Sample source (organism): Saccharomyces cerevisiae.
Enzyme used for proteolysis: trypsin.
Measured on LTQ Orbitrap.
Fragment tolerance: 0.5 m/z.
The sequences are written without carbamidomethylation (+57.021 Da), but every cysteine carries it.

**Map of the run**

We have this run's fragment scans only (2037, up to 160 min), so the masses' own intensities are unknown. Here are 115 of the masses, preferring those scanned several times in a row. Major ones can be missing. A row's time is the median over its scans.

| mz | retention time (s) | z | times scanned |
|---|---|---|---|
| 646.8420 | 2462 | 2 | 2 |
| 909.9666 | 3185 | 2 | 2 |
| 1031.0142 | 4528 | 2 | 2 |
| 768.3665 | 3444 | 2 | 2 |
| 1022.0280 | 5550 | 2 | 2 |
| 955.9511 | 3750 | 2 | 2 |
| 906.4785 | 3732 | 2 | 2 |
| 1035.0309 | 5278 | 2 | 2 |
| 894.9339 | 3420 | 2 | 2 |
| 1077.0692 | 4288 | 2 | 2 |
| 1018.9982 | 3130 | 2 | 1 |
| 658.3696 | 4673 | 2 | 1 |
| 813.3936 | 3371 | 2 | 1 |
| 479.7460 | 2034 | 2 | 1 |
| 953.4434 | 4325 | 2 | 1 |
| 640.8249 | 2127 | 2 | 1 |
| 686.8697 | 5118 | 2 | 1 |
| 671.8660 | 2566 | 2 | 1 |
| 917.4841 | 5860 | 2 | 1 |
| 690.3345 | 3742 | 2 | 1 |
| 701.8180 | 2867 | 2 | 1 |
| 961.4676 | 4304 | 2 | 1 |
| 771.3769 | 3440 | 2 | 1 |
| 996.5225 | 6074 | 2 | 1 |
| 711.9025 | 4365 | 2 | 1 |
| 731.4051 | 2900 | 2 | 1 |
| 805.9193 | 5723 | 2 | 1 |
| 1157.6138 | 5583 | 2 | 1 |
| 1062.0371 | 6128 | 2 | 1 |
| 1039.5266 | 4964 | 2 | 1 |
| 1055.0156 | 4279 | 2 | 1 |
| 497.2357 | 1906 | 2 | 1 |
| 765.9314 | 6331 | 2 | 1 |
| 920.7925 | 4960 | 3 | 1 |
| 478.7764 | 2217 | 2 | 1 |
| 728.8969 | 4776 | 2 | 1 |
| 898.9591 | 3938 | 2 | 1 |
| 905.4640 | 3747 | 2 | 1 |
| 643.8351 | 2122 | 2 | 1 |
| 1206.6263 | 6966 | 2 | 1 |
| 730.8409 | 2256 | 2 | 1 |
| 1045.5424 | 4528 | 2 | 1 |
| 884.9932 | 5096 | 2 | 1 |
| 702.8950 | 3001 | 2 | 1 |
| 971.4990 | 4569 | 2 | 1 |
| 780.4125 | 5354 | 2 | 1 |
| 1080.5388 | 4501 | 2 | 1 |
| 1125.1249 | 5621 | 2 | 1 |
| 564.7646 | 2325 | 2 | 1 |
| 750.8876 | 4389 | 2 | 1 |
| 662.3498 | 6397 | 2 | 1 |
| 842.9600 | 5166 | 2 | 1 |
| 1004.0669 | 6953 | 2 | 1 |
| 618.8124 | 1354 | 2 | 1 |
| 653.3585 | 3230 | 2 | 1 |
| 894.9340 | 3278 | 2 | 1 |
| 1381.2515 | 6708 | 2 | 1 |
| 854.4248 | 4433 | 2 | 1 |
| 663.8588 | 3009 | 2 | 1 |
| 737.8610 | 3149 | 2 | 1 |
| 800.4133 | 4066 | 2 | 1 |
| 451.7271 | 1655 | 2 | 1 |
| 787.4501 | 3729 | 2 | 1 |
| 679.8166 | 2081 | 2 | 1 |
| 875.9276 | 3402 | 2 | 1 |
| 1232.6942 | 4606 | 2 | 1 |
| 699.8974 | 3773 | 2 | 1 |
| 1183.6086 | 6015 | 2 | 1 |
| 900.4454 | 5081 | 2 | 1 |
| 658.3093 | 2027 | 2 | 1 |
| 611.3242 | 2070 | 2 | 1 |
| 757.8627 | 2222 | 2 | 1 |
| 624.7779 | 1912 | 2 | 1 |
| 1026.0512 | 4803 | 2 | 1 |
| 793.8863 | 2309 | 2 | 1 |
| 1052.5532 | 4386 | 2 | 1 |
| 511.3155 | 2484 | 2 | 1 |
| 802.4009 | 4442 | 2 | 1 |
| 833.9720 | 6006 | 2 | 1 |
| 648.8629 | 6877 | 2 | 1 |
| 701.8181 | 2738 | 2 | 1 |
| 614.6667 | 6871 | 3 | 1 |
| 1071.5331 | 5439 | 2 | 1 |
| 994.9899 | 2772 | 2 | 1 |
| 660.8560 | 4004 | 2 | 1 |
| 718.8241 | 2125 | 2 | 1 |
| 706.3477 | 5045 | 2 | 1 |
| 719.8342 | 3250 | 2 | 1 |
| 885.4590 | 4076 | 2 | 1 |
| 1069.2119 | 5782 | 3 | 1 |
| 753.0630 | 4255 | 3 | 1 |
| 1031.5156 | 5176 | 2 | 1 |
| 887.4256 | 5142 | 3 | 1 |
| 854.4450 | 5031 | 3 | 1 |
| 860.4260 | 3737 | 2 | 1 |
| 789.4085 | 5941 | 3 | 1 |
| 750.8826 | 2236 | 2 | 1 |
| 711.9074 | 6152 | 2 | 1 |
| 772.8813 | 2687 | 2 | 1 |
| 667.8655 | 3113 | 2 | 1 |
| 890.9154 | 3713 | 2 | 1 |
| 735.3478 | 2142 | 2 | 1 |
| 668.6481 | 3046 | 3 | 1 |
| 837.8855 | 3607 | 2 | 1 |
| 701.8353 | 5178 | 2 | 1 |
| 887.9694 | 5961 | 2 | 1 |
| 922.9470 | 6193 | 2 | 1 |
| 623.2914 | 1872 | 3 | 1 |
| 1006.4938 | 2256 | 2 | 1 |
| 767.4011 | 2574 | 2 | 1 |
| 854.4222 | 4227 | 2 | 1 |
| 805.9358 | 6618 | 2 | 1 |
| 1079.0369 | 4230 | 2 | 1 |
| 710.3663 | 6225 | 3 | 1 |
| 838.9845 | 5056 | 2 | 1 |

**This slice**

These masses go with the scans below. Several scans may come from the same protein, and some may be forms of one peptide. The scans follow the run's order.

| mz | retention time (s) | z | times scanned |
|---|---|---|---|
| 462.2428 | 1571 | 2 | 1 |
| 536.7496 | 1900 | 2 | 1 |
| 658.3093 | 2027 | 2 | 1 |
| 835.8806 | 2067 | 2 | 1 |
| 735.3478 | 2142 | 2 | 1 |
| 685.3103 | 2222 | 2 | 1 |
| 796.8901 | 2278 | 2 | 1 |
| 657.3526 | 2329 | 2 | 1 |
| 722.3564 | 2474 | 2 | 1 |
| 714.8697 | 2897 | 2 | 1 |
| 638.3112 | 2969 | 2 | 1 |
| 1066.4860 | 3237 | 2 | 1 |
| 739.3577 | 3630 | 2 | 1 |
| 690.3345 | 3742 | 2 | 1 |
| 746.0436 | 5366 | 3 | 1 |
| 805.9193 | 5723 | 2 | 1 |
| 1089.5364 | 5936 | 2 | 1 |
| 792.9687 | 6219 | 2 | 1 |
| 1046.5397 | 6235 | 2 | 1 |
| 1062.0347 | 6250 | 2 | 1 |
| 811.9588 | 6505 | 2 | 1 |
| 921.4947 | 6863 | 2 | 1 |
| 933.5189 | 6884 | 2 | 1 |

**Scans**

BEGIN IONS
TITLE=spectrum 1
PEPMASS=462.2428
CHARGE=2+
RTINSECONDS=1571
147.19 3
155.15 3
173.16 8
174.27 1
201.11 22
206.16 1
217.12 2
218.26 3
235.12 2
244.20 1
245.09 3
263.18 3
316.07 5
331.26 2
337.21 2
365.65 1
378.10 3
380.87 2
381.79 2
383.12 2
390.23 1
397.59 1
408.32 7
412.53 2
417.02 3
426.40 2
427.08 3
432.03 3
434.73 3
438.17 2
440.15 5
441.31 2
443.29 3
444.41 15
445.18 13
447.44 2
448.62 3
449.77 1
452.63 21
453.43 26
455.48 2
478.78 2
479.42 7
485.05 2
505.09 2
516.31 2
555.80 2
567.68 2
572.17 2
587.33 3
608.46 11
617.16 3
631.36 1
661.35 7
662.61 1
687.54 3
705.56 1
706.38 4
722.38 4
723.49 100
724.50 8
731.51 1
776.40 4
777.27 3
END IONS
Proposed peptides:
1) AEDEAALAK[Label:13C(6)] [near certain]
Fragment annotation:
m/z 173.16: a2
m/z 201.11: b2
m/z 316.07: b3
m/z 408.32: y4
m/z 453.43: precursor-H2O++
m/z 479.42: y5
m/z 587.33: b6
m/z 608.46: y6
m/z 706.38: y7-NH3
m/z 723.49: y7
m/z 724.50: y7 iso1

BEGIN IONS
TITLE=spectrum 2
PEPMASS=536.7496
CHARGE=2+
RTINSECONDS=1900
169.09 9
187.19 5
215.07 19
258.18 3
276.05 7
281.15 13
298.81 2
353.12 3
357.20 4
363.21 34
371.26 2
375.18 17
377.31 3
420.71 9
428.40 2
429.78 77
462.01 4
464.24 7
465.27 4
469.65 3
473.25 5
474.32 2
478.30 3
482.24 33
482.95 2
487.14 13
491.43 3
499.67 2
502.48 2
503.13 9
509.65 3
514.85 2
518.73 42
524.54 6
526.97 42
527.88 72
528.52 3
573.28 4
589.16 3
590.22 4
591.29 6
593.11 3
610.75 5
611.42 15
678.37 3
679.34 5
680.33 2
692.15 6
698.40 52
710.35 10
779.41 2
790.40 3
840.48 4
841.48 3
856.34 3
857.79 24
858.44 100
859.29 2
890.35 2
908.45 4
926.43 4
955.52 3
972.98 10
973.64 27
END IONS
Proposed peptides:
1) VDCSELSEK[Label:13C(6)] [near certain]
Fragment annotation:
m/z 187.19: a2
m/z 215.07: b2
m/z 357.20: b3-H2O
m/z 375.18: b3
m/z 420.71: y7-H2O++
m/z 429.78: y7++
m/z 464.24: y4-H2O
m/z 482.24: y4
m/z 487.14: y8++
m/z 527.88: precursor-H2O++
m/z 573.28: b5-H2O
m/z 591.29: b5
m/z 611.42: y5
m/z 698.40: y6
m/z 840.48: y7-H2O
m/z 858.44: y7
m/z 859.29: y7 iso1
m/z 955.52: y8-H2O
m/z 973.64: y8

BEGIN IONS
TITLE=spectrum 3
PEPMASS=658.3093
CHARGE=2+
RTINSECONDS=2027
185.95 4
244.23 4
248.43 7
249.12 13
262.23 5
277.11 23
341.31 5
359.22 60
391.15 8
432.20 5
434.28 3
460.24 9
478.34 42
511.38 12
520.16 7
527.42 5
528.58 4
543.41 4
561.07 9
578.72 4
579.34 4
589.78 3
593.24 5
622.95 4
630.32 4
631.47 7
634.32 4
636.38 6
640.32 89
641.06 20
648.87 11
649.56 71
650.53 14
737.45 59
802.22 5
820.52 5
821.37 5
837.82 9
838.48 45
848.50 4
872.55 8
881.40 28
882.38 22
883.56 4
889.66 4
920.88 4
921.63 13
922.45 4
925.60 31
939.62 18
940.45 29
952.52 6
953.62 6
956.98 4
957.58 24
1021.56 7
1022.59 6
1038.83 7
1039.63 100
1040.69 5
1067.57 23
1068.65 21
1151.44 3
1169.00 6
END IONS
Proposed peptides:
1) FENSTSGDLPDK[Label:13C(6)] [near certain]
Fragment annotation:
m/z 249.12: a2
m/z 277.11: b2
m/z 391.15: b3
m/z 460.24: b4-H2O
m/z 478.34: y4 or b4
m/z 511.38: y10-H2O++
m/z 579.34: b5
m/z 593.24: y5
m/z 649.56: precursor-H2O++
m/z 737.45: y7
m/z 838.48: y8
m/z 925.60: y9
m/z 1021.56: y10-H2O
m/z 1039.63: y10
m/z 1040.69: y10 iso1

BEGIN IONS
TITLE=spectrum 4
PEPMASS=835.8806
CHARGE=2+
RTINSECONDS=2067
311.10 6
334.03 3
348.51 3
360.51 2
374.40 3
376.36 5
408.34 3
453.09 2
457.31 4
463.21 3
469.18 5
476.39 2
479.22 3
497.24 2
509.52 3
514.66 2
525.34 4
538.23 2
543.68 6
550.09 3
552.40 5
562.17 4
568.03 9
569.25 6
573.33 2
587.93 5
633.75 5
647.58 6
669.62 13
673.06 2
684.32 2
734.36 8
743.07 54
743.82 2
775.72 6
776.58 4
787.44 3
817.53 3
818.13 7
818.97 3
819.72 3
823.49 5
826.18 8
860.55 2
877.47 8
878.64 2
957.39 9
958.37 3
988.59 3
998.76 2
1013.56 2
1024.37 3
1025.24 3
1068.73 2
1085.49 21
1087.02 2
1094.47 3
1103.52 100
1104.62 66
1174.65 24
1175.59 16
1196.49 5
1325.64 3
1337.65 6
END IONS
Proposed peptides:
1) ADFYAPETEGDEAKK [near certain]
Fragment annotation:
m/z 457.31: y4-H2O
m/z 469.18: a4
m/z 479.22: b4-H2O
m/z 497.24: b4
m/z 573.33: y5-NH3
m/z 669.62: y12++
m/z 743.07: y13++
m/z 988.59: y9-H2O
m/z 1024.37: b9
m/z 1085.49: y10-H2O
m/z 1103.52: y10
m/z 1104.62: y10 iso1
m/z 1174.65: y11
m/z 1175.59: y11 iso1
m/z 1196.49: b11
m/z 1325.64: b12
m/z 1337.65: y12

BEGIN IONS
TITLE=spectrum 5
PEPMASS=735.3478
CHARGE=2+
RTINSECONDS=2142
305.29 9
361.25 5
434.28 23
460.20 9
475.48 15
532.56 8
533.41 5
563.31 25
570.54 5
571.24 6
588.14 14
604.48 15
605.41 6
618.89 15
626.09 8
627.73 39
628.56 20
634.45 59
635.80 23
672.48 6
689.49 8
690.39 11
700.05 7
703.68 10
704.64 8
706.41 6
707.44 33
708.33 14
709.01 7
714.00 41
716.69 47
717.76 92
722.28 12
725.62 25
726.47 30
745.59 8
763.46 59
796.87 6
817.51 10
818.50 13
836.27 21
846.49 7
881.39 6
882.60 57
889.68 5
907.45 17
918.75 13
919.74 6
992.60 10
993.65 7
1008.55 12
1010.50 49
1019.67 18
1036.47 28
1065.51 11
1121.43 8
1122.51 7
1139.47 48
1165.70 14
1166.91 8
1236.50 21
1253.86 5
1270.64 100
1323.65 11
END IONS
Proposed peptides:
1) AQMEQLEAEEASK[Label:13C(6)] [likely]
Fragment annotation:
m/z 460.20: b4
m/z 571.24: b5-NH3
m/z 588.14: b5
m/z 635.80: y11++
m/z 700.05: y12++
m/z 726.47: precursor-H2O++
m/z 882.60: y8
m/z 992.60: y9-H2O
m/z 993.65: y9-H2O iso1
m/z 1010.50: y9
m/z 1139.47: y10
m/z 1270.64: y11

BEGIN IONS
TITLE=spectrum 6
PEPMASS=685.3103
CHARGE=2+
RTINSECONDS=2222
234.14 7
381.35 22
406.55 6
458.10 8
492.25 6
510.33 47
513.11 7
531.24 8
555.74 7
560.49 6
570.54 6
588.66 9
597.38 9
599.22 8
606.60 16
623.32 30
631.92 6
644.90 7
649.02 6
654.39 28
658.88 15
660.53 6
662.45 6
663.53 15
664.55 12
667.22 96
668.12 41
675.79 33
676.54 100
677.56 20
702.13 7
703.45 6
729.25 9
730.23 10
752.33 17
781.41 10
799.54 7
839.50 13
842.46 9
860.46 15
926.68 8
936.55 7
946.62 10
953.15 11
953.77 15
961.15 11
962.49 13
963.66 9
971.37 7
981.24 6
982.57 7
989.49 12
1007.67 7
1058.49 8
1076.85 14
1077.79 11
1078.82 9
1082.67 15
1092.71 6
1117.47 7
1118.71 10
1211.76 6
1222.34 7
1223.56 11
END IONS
Proposed peptides:
1) GTEENSEIESFK [near certain]
Fragment annotation:
m/z 381.35: y3
m/z 492.25: y4-H2O
m/z 510.33: y4
m/z 513.11: b5-H2O
m/z 531.24: b5
m/z 606.60: y10++
m/z 623.32: y5
m/z 676.54: precursor-H2O++
m/z 729.25: b7-H2O
m/z 730.23: b7-NH3
m/z 752.33: y6
m/z 839.50: y7
m/z 842.46: b8-H2O
m/z 860.46: b8
m/z 936.55: y8-NH3
m/z 953.77: y8
m/z 971.37: b9-H2O
m/z 989.49: b9
m/z 1058.49: b10-H2O
m/z 1082.67: y9
m/z 1211.76: y10
m/z 1223.56: b11

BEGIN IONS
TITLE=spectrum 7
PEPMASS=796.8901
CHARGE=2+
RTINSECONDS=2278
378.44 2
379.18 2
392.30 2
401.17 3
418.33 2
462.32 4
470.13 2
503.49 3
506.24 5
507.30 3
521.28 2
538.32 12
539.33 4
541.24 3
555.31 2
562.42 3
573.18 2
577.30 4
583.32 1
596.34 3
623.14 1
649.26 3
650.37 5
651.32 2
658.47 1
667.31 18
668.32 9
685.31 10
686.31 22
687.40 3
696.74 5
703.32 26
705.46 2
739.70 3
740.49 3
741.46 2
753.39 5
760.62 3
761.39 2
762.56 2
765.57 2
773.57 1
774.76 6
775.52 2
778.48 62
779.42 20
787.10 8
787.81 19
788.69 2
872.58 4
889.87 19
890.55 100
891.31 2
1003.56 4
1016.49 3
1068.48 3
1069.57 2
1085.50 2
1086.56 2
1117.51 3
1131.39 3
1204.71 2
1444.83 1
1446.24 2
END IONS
Proposed peptides:
1) AESTSNIPPLDGEEK[Label:13C(6)] [near certain]
Fragment annotation:
m/z 562.42: a6
m/z 573.18: b6-NH3
m/z 583.32: y5
m/z 685.31: b7-H2O
m/z 686.31: b7-NH3
m/z 687.40: b7-NH3 iso1
m/z 703.32: b7
m/z 787.81: precursor-H2O++
m/z 872.58: y8-H2O
m/z 890.55: y8
m/z 1003.56: y9
m/z 1117.51: y10

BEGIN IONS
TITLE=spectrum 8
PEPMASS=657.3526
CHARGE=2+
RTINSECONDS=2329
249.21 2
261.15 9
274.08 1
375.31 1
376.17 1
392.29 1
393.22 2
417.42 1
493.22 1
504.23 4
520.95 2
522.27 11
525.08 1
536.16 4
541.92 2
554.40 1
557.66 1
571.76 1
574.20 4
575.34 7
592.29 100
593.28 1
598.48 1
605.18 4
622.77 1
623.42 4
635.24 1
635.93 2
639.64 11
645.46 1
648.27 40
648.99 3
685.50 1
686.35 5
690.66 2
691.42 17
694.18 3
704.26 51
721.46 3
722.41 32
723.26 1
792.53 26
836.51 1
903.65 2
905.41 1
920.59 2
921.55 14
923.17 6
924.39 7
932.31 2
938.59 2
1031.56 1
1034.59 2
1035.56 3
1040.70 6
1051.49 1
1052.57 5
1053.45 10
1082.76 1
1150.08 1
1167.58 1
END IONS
Proposed peptides:
1) VFQFAKPPHDK [near certain]
Fragment annotation:
m/z 504.23: b4-H2O
m/z 522.27: b4
m/z 648.27: precursor-H2O++
m/z 792.53: y7
m/z 921.55: y8-H2O
m/z 1035.56: b9-NH3
m/z 1052.57: b9

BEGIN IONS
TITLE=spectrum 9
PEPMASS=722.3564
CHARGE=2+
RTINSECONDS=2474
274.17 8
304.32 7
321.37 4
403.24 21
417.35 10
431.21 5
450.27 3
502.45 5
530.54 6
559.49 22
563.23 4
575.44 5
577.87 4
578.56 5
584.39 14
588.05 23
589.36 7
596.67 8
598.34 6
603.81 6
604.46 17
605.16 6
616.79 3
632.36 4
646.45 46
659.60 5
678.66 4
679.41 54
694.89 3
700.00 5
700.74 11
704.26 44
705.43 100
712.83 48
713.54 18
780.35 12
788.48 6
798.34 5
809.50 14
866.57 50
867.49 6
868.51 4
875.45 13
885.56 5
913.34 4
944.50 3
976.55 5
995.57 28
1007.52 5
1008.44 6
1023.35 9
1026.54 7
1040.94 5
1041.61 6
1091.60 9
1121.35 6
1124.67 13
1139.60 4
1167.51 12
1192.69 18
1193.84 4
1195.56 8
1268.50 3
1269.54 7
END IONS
Proposed peptides: no reliable match

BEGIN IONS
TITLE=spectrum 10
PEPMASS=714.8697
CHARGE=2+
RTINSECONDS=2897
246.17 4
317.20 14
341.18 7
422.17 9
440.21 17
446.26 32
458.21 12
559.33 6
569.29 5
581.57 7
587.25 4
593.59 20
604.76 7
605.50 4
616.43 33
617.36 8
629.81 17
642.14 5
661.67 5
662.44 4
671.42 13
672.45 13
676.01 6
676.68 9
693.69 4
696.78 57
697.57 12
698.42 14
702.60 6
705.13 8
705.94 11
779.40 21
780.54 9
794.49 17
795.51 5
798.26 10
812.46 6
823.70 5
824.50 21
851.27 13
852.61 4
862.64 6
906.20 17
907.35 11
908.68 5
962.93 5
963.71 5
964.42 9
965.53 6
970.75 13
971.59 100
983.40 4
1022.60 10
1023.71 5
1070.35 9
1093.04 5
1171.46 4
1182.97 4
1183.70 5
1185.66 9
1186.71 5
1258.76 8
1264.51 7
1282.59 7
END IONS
Proposed peptides:
1) AVSTVFDQDELAK[Label:13C(6)] [near certain]
Fragment annotation:
m/z 341.18: b4-H2O
m/z 440.21: b5-H2O
m/z 458.21: b5
m/z 587.25: b6-H2O
m/z 605.50: b6
m/z 629.81: y11++
m/z 705.94: precursor-H2O++
m/z 824.50: y7
m/z 971.59: y8
m/z 1070.35: y9
m/z 1171.46: y10

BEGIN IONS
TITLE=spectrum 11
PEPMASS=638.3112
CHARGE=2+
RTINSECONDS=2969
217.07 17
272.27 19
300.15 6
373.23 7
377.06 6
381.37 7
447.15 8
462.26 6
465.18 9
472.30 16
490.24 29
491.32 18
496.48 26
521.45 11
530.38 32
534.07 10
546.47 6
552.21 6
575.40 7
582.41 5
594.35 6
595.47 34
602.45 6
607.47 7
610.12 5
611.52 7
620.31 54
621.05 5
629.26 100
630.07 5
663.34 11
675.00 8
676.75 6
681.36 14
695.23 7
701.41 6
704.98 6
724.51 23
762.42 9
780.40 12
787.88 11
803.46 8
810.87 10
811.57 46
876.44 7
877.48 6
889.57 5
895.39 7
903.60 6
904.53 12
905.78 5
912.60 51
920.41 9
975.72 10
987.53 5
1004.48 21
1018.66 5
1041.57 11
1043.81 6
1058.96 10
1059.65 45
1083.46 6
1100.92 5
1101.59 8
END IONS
Proposed peptides:
1) SEFTSEVDSLR[Label:13C(6)] [near certain]
Fragment annotation:
m/z 217.07: b2
m/z 381.37: y3
m/z 465.18: b4
m/z 496.48: y4
m/z 521.45: y9-H2O++
m/z 530.38: y9++
m/z 552.21: b5
m/z 595.47: y5
m/z 629.26: precursor-H2O++
m/z 663.34: b6-H2O
m/z 681.36: b6
m/z 724.51: y6
m/z 762.42: b7-H2O
m/z 780.40: b7
m/z 811.57: y7
m/z 895.39: b8
m/z 912.60: y8
m/z 1041.57: y9-H2O
m/z 1059.65: y9

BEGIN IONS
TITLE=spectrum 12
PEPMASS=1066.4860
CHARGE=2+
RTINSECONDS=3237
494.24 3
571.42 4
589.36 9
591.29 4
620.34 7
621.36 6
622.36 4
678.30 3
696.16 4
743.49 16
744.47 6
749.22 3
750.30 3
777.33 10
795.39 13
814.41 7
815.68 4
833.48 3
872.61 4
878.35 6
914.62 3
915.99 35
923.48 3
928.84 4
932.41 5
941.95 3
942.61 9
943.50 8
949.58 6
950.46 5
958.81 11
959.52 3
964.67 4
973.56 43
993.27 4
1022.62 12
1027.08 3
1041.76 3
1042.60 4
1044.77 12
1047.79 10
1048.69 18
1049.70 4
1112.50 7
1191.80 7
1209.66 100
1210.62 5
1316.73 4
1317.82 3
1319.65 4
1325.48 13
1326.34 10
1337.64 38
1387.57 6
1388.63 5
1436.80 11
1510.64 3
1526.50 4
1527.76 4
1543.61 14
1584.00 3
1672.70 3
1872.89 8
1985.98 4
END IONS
Proposed peptides:
1) ADDSCFVKPYMNDETVIK [near certain]
Fragment annotation:
m/z 571.42: y5-H2O
m/z 589.36: y5
m/z 678.30: b6-H2O
m/z 696.16: b6
m/z 777.33: b7-H2O
m/z 795.39: b7
m/z 872.61: y14++
m/z 915.99: y15++
m/z 923.48: b8
m/z 932.41: y8-NH3
m/z 949.58: y8
m/z 973.56: y16++
m/z 1112.50: y9
m/z 1209.66: y10
m/z 1210.62: y10 iso1
m/z 1319.65: y11-H2O
m/z 1337.64: y11
m/z 1436.80: y12
m/z 1526.50: b13-NH3
m/z 1543.61: b13
m/z 1584.00: y13
m/z 1672.70: b14
m/z 1872.89: b16
m/z 1985.98: b17

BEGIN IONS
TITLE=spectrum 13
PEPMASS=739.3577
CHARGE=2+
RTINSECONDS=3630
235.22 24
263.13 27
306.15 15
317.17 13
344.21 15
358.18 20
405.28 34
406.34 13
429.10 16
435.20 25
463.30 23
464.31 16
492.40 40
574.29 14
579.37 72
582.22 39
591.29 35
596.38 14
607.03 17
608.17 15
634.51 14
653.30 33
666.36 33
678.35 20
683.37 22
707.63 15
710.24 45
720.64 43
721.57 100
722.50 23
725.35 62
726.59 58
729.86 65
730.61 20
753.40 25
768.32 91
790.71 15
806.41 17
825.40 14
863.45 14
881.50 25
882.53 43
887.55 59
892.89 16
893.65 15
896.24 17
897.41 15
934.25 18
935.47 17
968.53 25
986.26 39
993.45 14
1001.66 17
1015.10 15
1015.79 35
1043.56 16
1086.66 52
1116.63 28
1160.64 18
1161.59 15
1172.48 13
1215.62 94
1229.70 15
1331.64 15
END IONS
Proposed peptides:
1) YVEAQLDAFEMR[Label:13C(6)] [long shot]
Fragment annotation:
m/z 235.22: a2
m/z 263.13: b2
m/z 463.30: b4
m/z 574.29: b5-NH3
m/z 591.29: b5
m/z 730.61: precursor-H2O++
m/z 887.55: y7
m/z 1015.79: y8
m/z 1086.66: y9
m/z 1215.62: y10

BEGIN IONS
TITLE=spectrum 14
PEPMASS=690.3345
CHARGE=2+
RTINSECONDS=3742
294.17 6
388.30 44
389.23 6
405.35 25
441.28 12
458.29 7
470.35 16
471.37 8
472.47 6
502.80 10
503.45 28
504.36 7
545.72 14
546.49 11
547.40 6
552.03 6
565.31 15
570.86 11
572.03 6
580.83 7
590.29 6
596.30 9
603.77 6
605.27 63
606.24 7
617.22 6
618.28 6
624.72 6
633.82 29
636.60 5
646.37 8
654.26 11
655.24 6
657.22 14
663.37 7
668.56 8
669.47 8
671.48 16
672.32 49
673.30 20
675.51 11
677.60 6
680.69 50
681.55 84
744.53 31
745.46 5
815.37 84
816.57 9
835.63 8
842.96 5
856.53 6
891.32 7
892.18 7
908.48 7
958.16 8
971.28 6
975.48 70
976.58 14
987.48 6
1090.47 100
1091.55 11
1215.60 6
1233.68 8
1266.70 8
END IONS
Proposed peptides: unassigned

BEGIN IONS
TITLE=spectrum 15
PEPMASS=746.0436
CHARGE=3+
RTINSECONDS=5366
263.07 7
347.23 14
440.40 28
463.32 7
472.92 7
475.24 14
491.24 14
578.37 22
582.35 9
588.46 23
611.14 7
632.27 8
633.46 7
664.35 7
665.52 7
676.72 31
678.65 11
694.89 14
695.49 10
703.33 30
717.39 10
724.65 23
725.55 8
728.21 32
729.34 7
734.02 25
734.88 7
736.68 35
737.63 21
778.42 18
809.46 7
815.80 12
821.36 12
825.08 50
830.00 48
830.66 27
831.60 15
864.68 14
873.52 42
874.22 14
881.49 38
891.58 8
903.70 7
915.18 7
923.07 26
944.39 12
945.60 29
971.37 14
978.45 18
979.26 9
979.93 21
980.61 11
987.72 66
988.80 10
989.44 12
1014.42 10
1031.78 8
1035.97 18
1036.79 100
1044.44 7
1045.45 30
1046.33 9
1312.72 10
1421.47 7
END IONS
Proposed peptides:
1) YVEVSPGVNDTMENLLQSIK [near certain]
Fragment annotation:
m/z 263.07: b2
m/z 347.23: y3
m/z 463.32: a4
m/z 472.92: y8++
m/z 475.24: y4
m/z 491.24: b4
m/z 578.37: b5
m/z 588.46: y5
m/z 703.33: y12++
m/z 815.80: y7 or b15-H2O++
m/z 825.08: b15++
m/z 830.00: y15++
m/z 864.68: y16-H2O++
m/z 873.52: y16++
m/z 881.49: b16++
m/z 923.07: y17++
m/z 944.39: y8
m/z 945.60: b9 or b17++
m/z 987.72: y18++
m/z 989.44: b18++
m/z 1036.79: b19-H2O++ or y19++
m/z 1045.45: b19++
m/z 1421.47: b13

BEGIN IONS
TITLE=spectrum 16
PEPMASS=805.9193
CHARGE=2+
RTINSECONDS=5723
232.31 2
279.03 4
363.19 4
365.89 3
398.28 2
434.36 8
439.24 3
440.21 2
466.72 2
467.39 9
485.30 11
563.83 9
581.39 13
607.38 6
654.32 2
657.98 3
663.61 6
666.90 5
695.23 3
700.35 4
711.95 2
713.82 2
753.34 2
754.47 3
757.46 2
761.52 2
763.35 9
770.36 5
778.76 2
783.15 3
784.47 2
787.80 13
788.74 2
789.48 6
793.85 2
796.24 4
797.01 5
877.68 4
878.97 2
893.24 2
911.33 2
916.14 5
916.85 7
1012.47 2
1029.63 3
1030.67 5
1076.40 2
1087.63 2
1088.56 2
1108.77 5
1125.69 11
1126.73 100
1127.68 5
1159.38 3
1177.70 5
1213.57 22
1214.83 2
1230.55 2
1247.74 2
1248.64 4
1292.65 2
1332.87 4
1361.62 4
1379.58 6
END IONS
Proposed peptides: none found

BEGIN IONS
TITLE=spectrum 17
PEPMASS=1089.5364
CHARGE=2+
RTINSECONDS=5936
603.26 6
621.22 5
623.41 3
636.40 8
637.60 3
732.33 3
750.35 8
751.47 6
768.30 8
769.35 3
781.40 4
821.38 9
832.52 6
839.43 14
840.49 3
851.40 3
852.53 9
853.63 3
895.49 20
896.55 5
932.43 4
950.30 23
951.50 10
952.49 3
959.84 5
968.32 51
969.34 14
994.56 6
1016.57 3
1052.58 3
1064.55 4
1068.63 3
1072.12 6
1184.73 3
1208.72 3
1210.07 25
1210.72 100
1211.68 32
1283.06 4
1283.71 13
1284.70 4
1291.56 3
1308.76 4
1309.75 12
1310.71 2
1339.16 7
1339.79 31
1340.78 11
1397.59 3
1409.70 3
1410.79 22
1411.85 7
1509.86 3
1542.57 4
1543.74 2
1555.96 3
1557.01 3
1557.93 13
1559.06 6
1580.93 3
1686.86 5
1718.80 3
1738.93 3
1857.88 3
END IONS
Proposed peptides:
1) MGFEASASSFFLDRGNSKVK [toss-up]
Fragment annotation:
m/z 623.41: b6
m/z 781.40: b8
m/z 1016.57: y9
m/z 1555.96: y14

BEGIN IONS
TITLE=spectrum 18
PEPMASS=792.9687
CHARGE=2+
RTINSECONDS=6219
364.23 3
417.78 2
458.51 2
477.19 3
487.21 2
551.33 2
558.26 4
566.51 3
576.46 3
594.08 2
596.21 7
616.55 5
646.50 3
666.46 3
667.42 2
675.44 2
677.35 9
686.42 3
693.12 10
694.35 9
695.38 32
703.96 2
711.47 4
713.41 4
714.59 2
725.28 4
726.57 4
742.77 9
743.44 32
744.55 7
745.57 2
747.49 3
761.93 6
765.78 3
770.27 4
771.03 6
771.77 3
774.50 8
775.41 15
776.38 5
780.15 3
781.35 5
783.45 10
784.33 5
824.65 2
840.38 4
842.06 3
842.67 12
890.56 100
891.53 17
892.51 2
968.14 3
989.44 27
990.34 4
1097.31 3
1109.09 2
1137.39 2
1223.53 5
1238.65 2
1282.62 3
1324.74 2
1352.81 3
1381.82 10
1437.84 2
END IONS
Proposed peptides: unknown

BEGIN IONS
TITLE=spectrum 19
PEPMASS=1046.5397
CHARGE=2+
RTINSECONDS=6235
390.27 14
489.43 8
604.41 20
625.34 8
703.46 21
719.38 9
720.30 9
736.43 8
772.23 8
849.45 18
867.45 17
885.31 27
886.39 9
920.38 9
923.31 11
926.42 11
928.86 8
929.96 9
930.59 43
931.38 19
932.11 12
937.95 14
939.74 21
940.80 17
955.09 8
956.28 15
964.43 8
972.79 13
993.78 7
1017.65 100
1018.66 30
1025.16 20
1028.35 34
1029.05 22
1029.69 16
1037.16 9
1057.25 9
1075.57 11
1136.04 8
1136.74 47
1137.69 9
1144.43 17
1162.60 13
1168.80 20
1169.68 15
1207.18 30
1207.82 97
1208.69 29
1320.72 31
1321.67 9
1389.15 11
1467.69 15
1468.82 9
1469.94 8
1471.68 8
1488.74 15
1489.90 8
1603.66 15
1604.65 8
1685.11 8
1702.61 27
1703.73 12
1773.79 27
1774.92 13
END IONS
Proposed peptides:
1) MSSFGDFIALSNIVDVATAK[Label:13C(6)] [toss-up]
Fragment annotation:
m/z 604.41: y12++
m/z 625.34: b6
m/z 772.23: b7
m/z 867.45: b8-H2O
m/z 885.31: b8
m/z 886.39: b8 iso1
m/z 956.28: b9
m/z 1136.74: y11
m/z 1137.69: y11 iso1
m/z 1207.82: y12
m/z 1208.69: y12 iso1
m/z 1320.72: y13
m/z 1321.67: y13 iso1
m/z 1467.69: y14
m/z 1468.82: y14 iso1

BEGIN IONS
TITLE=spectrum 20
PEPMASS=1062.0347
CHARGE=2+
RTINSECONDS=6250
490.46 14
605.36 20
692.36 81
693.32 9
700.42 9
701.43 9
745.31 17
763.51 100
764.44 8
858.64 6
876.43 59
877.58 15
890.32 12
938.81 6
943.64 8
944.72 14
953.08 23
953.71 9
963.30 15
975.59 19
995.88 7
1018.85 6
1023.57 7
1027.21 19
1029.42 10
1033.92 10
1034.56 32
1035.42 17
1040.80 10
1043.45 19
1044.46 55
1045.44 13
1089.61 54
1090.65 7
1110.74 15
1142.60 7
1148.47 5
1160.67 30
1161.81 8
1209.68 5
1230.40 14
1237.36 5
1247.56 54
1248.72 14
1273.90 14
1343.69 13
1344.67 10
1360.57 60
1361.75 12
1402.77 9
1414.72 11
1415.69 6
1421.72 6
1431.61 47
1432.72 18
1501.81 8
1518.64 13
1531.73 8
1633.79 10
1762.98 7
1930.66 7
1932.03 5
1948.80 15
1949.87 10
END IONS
Proposed peptides:
1) FAPIYEEIANVLASDESVR [near certain]
Fragment annotation:
m/z 490.46: y4
m/z 605.36: y5
m/z 692.36: y6
m/z 693.32: y6 iso1
m/z 745.31: y7-H2O
m/z 763.51: y7
m/z 764.44: y7 iso1
m/z 876.43: y8
m/z 877.58: y8 iso1
m/z 953.08: y17++
m/z 975.59: y9
m/z 1034.56: b9
m/z 1035.42: b9 iso1
m/z 1089.61: y10
m/z 1090.65: y10 iso1
m/z 1142.60: y11-H2O
m/z 1148.47: b10
m/z 1160.67: y11
m/z 1161.81: y11 iso1
m/z 1247.56: b11
m/z 1248.72: b11 iso1
m/z 1273.90: y12
m/z 1343.69: b12-NH3
m/z 1344.67: b12-NH3 iso1
m/z 1360.57: b12
m/z 1361.75: b12 iso1
m/z 1402.77: y13
m/z 1414.72: b13-NH3
m/z 1415.69: b13-NH3 iso1
m/z 1431.61: b13
m/z 1432.72: b13 iso1
m/z 1501.81: b14-NH3
m/z 1531.73: y14
m/z 1633.79: b15
m/z 1762.98: b16
m/z 1932.03: b18-NH3

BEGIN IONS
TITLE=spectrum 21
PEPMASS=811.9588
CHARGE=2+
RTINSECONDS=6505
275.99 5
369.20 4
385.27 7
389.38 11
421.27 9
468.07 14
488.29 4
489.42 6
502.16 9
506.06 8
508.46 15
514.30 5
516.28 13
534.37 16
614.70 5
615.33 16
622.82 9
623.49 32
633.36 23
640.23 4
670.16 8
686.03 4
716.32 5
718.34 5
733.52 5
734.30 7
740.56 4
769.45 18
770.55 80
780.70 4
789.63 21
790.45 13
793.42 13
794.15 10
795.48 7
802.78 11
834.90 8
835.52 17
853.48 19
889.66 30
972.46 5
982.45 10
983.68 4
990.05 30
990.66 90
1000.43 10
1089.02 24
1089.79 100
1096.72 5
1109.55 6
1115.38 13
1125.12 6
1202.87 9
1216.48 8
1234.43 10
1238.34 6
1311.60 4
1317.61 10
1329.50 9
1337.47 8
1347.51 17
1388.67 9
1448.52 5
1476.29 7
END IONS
Proposed peptides:
1) FFCPVILNPKLFK [likely]
2) IGVADAINELLEPIR [long shot]
Another sequence also explains some of the peaks.
Fragment annotation for the first candidate:
m/z 389.38: y3-H2O
m/z 534.37: b4-H2O
m/z 615.33: y5-NH3
m/z 623.49: a5
m/z 633.36: b5-H2O
m/z 802.78: precursor-H2O++
m/z 972.46: y8
m/z 1216.48: b10
m/z 1329.50: b11

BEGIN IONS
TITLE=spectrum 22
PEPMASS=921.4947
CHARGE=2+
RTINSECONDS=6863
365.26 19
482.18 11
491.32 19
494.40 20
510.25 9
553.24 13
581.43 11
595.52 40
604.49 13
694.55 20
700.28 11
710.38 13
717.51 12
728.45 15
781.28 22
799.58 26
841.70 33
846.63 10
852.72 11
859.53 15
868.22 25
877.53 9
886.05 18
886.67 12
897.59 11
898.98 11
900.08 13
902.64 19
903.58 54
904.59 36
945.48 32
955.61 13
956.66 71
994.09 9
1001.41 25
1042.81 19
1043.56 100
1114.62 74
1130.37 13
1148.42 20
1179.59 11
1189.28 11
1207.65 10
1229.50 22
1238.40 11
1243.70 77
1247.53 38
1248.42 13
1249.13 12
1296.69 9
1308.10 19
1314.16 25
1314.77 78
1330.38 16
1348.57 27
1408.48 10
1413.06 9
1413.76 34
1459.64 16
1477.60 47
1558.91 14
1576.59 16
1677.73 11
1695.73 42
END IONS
Proposed peptides:
1) VESIVAEASDFVTEVLK[Label:13C(6)] [near certain]
Fragment annotation:
m/z 365.26: y3
m/z 494.40: y4
m/z 510.25: b5-H2O
m/z 581.43: b6-H2O
m/z 595.52: y5
m/z 694.55: y6
m/z 700.28: a7
m/z 710.38: b7-H2O
m/z 728.45: b7
m/z 781.28: b8-H2O
m/z 799.58: b8
m/z 841.70: y7
m/z 956.66: y8
m/z 1001.41: b10
m/z 1043.56: y9
m/z 1114.62: y10
m/z 1148.42: b11
m/z 1229.50: b12-H2O
m/z 1243.70: y11
m/z 1247.53: b12
m/z 1248.42: b12 iso1
m/z 1296.69: y12-H2O
m/z 1314.77: y12
m/z 1348.57: b13
m/z 1413.76: y13
m/z 1459.64: b14-H2O
m/z 1477.60: b14
m/z 1558.91: b15-H2O
m/z 1576.59: b15

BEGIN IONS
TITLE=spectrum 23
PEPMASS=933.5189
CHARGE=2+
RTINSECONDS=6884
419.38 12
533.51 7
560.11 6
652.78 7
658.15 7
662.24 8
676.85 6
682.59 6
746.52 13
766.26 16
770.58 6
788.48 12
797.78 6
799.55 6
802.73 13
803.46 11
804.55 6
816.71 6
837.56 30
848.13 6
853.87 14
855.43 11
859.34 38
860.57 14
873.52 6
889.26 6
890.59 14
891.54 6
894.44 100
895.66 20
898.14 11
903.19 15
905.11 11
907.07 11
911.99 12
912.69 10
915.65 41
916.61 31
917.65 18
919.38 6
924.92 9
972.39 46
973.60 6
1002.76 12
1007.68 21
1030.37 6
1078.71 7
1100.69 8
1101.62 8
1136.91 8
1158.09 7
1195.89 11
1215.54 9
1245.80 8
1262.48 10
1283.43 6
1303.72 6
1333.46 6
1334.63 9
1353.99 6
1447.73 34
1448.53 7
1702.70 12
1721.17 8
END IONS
Proposed peptides:
1) TSKSKVVELLTNGTNFK [very likely]
Fragment annotation:
m/z 662.24: y6-H2O
m/z 859.34: b8
m/z 894.44: y8
m/z 972.39: b9
m/z 1007.68: y9
m/z 1334.63: y12
m/z 1702.70: b16-NH3

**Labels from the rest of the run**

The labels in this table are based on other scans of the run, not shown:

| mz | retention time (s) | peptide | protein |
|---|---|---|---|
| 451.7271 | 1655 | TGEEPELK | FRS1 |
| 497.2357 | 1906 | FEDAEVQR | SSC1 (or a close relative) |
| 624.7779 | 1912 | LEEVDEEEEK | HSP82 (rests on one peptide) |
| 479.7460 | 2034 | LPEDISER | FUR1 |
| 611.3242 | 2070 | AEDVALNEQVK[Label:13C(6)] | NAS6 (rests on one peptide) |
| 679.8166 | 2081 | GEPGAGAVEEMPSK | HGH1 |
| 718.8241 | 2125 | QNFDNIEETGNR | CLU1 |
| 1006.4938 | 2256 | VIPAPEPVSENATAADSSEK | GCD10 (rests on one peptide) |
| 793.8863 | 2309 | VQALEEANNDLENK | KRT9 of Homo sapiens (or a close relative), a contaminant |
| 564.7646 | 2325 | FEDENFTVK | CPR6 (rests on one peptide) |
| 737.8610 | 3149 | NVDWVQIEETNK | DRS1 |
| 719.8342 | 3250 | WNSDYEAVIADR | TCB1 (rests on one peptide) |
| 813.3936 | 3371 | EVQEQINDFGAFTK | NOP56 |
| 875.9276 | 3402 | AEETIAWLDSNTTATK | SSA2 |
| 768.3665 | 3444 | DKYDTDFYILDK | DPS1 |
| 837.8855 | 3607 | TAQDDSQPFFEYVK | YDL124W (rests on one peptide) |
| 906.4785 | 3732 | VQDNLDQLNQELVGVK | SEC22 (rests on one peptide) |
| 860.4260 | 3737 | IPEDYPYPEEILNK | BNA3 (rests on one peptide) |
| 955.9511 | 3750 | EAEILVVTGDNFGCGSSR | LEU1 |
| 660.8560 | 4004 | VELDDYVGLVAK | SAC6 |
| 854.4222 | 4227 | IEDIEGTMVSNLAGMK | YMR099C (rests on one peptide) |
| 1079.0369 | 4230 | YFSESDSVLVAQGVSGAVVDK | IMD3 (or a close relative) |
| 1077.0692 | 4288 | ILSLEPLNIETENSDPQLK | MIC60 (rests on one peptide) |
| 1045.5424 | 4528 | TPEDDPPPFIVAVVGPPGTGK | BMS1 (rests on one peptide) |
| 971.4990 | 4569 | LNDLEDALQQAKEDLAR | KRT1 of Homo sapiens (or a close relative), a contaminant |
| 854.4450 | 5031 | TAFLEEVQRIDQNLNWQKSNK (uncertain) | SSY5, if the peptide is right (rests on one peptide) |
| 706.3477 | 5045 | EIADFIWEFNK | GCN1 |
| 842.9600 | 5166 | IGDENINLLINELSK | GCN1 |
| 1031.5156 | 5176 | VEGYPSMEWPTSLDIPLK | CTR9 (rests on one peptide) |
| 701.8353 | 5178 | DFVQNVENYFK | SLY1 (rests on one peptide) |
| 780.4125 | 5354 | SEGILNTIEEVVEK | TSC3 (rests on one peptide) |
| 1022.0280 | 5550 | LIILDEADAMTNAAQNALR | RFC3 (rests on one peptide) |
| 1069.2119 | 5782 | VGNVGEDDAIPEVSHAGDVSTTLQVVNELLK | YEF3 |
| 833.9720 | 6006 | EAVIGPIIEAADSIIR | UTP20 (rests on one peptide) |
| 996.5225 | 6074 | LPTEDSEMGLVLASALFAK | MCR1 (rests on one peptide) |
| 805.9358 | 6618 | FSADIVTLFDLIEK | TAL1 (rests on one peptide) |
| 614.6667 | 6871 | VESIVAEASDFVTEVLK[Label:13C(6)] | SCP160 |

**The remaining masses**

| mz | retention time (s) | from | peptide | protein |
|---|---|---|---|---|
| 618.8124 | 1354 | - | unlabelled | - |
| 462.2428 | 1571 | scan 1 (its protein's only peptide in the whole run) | AEDEAALAK[Label:13C(6)] | RPL8A (or a close relative) (rests on one peptide) |
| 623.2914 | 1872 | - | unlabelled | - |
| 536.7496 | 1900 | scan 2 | VDCSELSEK[Label:13C(6)] | HSP104 |
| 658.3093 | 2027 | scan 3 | FENSTSGDLPDK[Label:13C(6)] | SEC21 |
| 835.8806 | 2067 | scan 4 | ADFYAPETEGDEAKK | DRS1 |
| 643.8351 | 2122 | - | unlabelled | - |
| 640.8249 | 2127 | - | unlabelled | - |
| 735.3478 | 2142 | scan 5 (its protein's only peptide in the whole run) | AQMEQLEAEEASK[Label:13C(6)] (uncertain) | LSO2, if the peptide is right (rests on one peptide) |
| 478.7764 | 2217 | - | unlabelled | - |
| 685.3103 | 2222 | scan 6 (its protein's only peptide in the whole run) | GTEENSEIESFK | BNI5 (rests on one peptide) |
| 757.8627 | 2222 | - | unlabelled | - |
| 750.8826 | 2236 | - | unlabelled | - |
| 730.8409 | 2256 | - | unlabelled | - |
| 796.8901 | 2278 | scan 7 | AESTSNIPPLDGEEK[Label:13C(6)] | SPT5 |
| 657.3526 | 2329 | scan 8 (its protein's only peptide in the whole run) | VFQFAKPPHDK | RDL2 (rests on one peptide) |
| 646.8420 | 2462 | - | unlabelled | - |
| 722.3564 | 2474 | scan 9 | unlabelled | - |
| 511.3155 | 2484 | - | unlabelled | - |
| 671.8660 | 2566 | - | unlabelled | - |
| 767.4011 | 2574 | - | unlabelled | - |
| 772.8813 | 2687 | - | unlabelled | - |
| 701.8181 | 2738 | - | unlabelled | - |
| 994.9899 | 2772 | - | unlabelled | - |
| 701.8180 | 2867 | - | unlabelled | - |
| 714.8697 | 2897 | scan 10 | AVSTVFDQDELAK[Label:13C(6)] | SEC18 |
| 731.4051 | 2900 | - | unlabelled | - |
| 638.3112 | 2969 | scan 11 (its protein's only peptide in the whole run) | SEFTSEVDSLR[Label:13C(6)] | IKI3 (rests on one peptide) |
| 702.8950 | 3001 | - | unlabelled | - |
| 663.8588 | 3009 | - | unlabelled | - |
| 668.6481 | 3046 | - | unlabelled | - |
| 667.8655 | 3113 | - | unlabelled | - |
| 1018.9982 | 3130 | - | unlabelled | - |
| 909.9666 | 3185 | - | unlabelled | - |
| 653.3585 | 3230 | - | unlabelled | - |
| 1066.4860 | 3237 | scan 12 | ADDSCFVKPYMNDETVIK | NEW1 |
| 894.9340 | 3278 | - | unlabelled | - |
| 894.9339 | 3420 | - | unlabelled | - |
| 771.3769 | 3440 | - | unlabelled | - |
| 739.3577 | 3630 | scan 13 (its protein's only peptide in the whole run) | YVEAQLDAFEMR[Label:13C(6)] (only a guess) | EXG1, if the peptide is right (rests on one peptide) |
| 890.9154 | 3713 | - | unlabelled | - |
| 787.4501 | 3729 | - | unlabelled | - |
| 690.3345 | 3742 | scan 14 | unlabelled | - |
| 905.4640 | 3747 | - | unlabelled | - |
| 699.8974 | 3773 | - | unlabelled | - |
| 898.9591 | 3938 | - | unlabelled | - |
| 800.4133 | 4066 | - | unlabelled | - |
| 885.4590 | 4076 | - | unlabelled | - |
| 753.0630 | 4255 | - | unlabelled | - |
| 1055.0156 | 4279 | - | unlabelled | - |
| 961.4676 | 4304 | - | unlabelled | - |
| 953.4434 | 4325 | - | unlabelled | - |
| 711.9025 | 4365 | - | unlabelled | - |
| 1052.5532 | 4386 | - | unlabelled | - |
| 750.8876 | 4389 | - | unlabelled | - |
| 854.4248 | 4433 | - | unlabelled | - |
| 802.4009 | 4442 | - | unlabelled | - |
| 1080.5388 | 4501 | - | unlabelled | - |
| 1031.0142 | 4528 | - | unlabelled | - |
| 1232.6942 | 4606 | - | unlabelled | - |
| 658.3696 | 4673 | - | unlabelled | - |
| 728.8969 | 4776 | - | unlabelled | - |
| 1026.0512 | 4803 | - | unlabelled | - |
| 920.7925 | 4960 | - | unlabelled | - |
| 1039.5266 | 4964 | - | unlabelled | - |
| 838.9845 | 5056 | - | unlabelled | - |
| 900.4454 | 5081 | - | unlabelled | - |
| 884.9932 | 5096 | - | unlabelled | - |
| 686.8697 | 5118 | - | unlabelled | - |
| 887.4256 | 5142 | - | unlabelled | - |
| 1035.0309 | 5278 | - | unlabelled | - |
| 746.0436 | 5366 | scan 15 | YVEVSPGVNDTMENLLQSIK | INO1 |
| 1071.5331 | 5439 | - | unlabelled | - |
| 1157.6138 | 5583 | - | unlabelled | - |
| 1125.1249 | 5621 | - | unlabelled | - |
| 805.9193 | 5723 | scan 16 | unlabelled | - |
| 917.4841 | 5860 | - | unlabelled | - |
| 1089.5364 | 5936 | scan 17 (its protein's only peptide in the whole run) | MGFEASASSFFLDRGNSKVK (uncertain) | a variant or close relative of SUC2, if the peptide is right (rests on one peptide) |
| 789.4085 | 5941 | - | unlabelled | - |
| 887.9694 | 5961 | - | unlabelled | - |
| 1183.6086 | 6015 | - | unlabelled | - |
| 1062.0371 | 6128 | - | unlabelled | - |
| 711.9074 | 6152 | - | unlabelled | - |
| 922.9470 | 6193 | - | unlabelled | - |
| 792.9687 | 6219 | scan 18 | unlabelled | - |
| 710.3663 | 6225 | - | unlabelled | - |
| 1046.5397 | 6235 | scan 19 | MSSFGDFIALSNIVDVATAK[Label:13C(6)] (uncertain) | ADE16, if the peptide is right |
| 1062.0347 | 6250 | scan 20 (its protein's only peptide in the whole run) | FAPIYEEIANVLASDESVR | EUG1 (rests on one peptide) |
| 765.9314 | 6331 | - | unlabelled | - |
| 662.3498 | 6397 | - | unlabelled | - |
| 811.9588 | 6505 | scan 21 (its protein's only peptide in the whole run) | FFCPVILNPKLFK (uncertain) | BUD2, if the peptide is right (rests on one peptide) |
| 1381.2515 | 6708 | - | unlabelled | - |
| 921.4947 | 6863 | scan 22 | VESIVAEASDFVTEVLK[Label:13C(6)] | SCP160 |
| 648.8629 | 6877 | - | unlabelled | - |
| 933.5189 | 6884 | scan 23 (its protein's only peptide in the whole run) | TSKSKVVELLTNGTNFK | GPT2 (rests on one peptide) |
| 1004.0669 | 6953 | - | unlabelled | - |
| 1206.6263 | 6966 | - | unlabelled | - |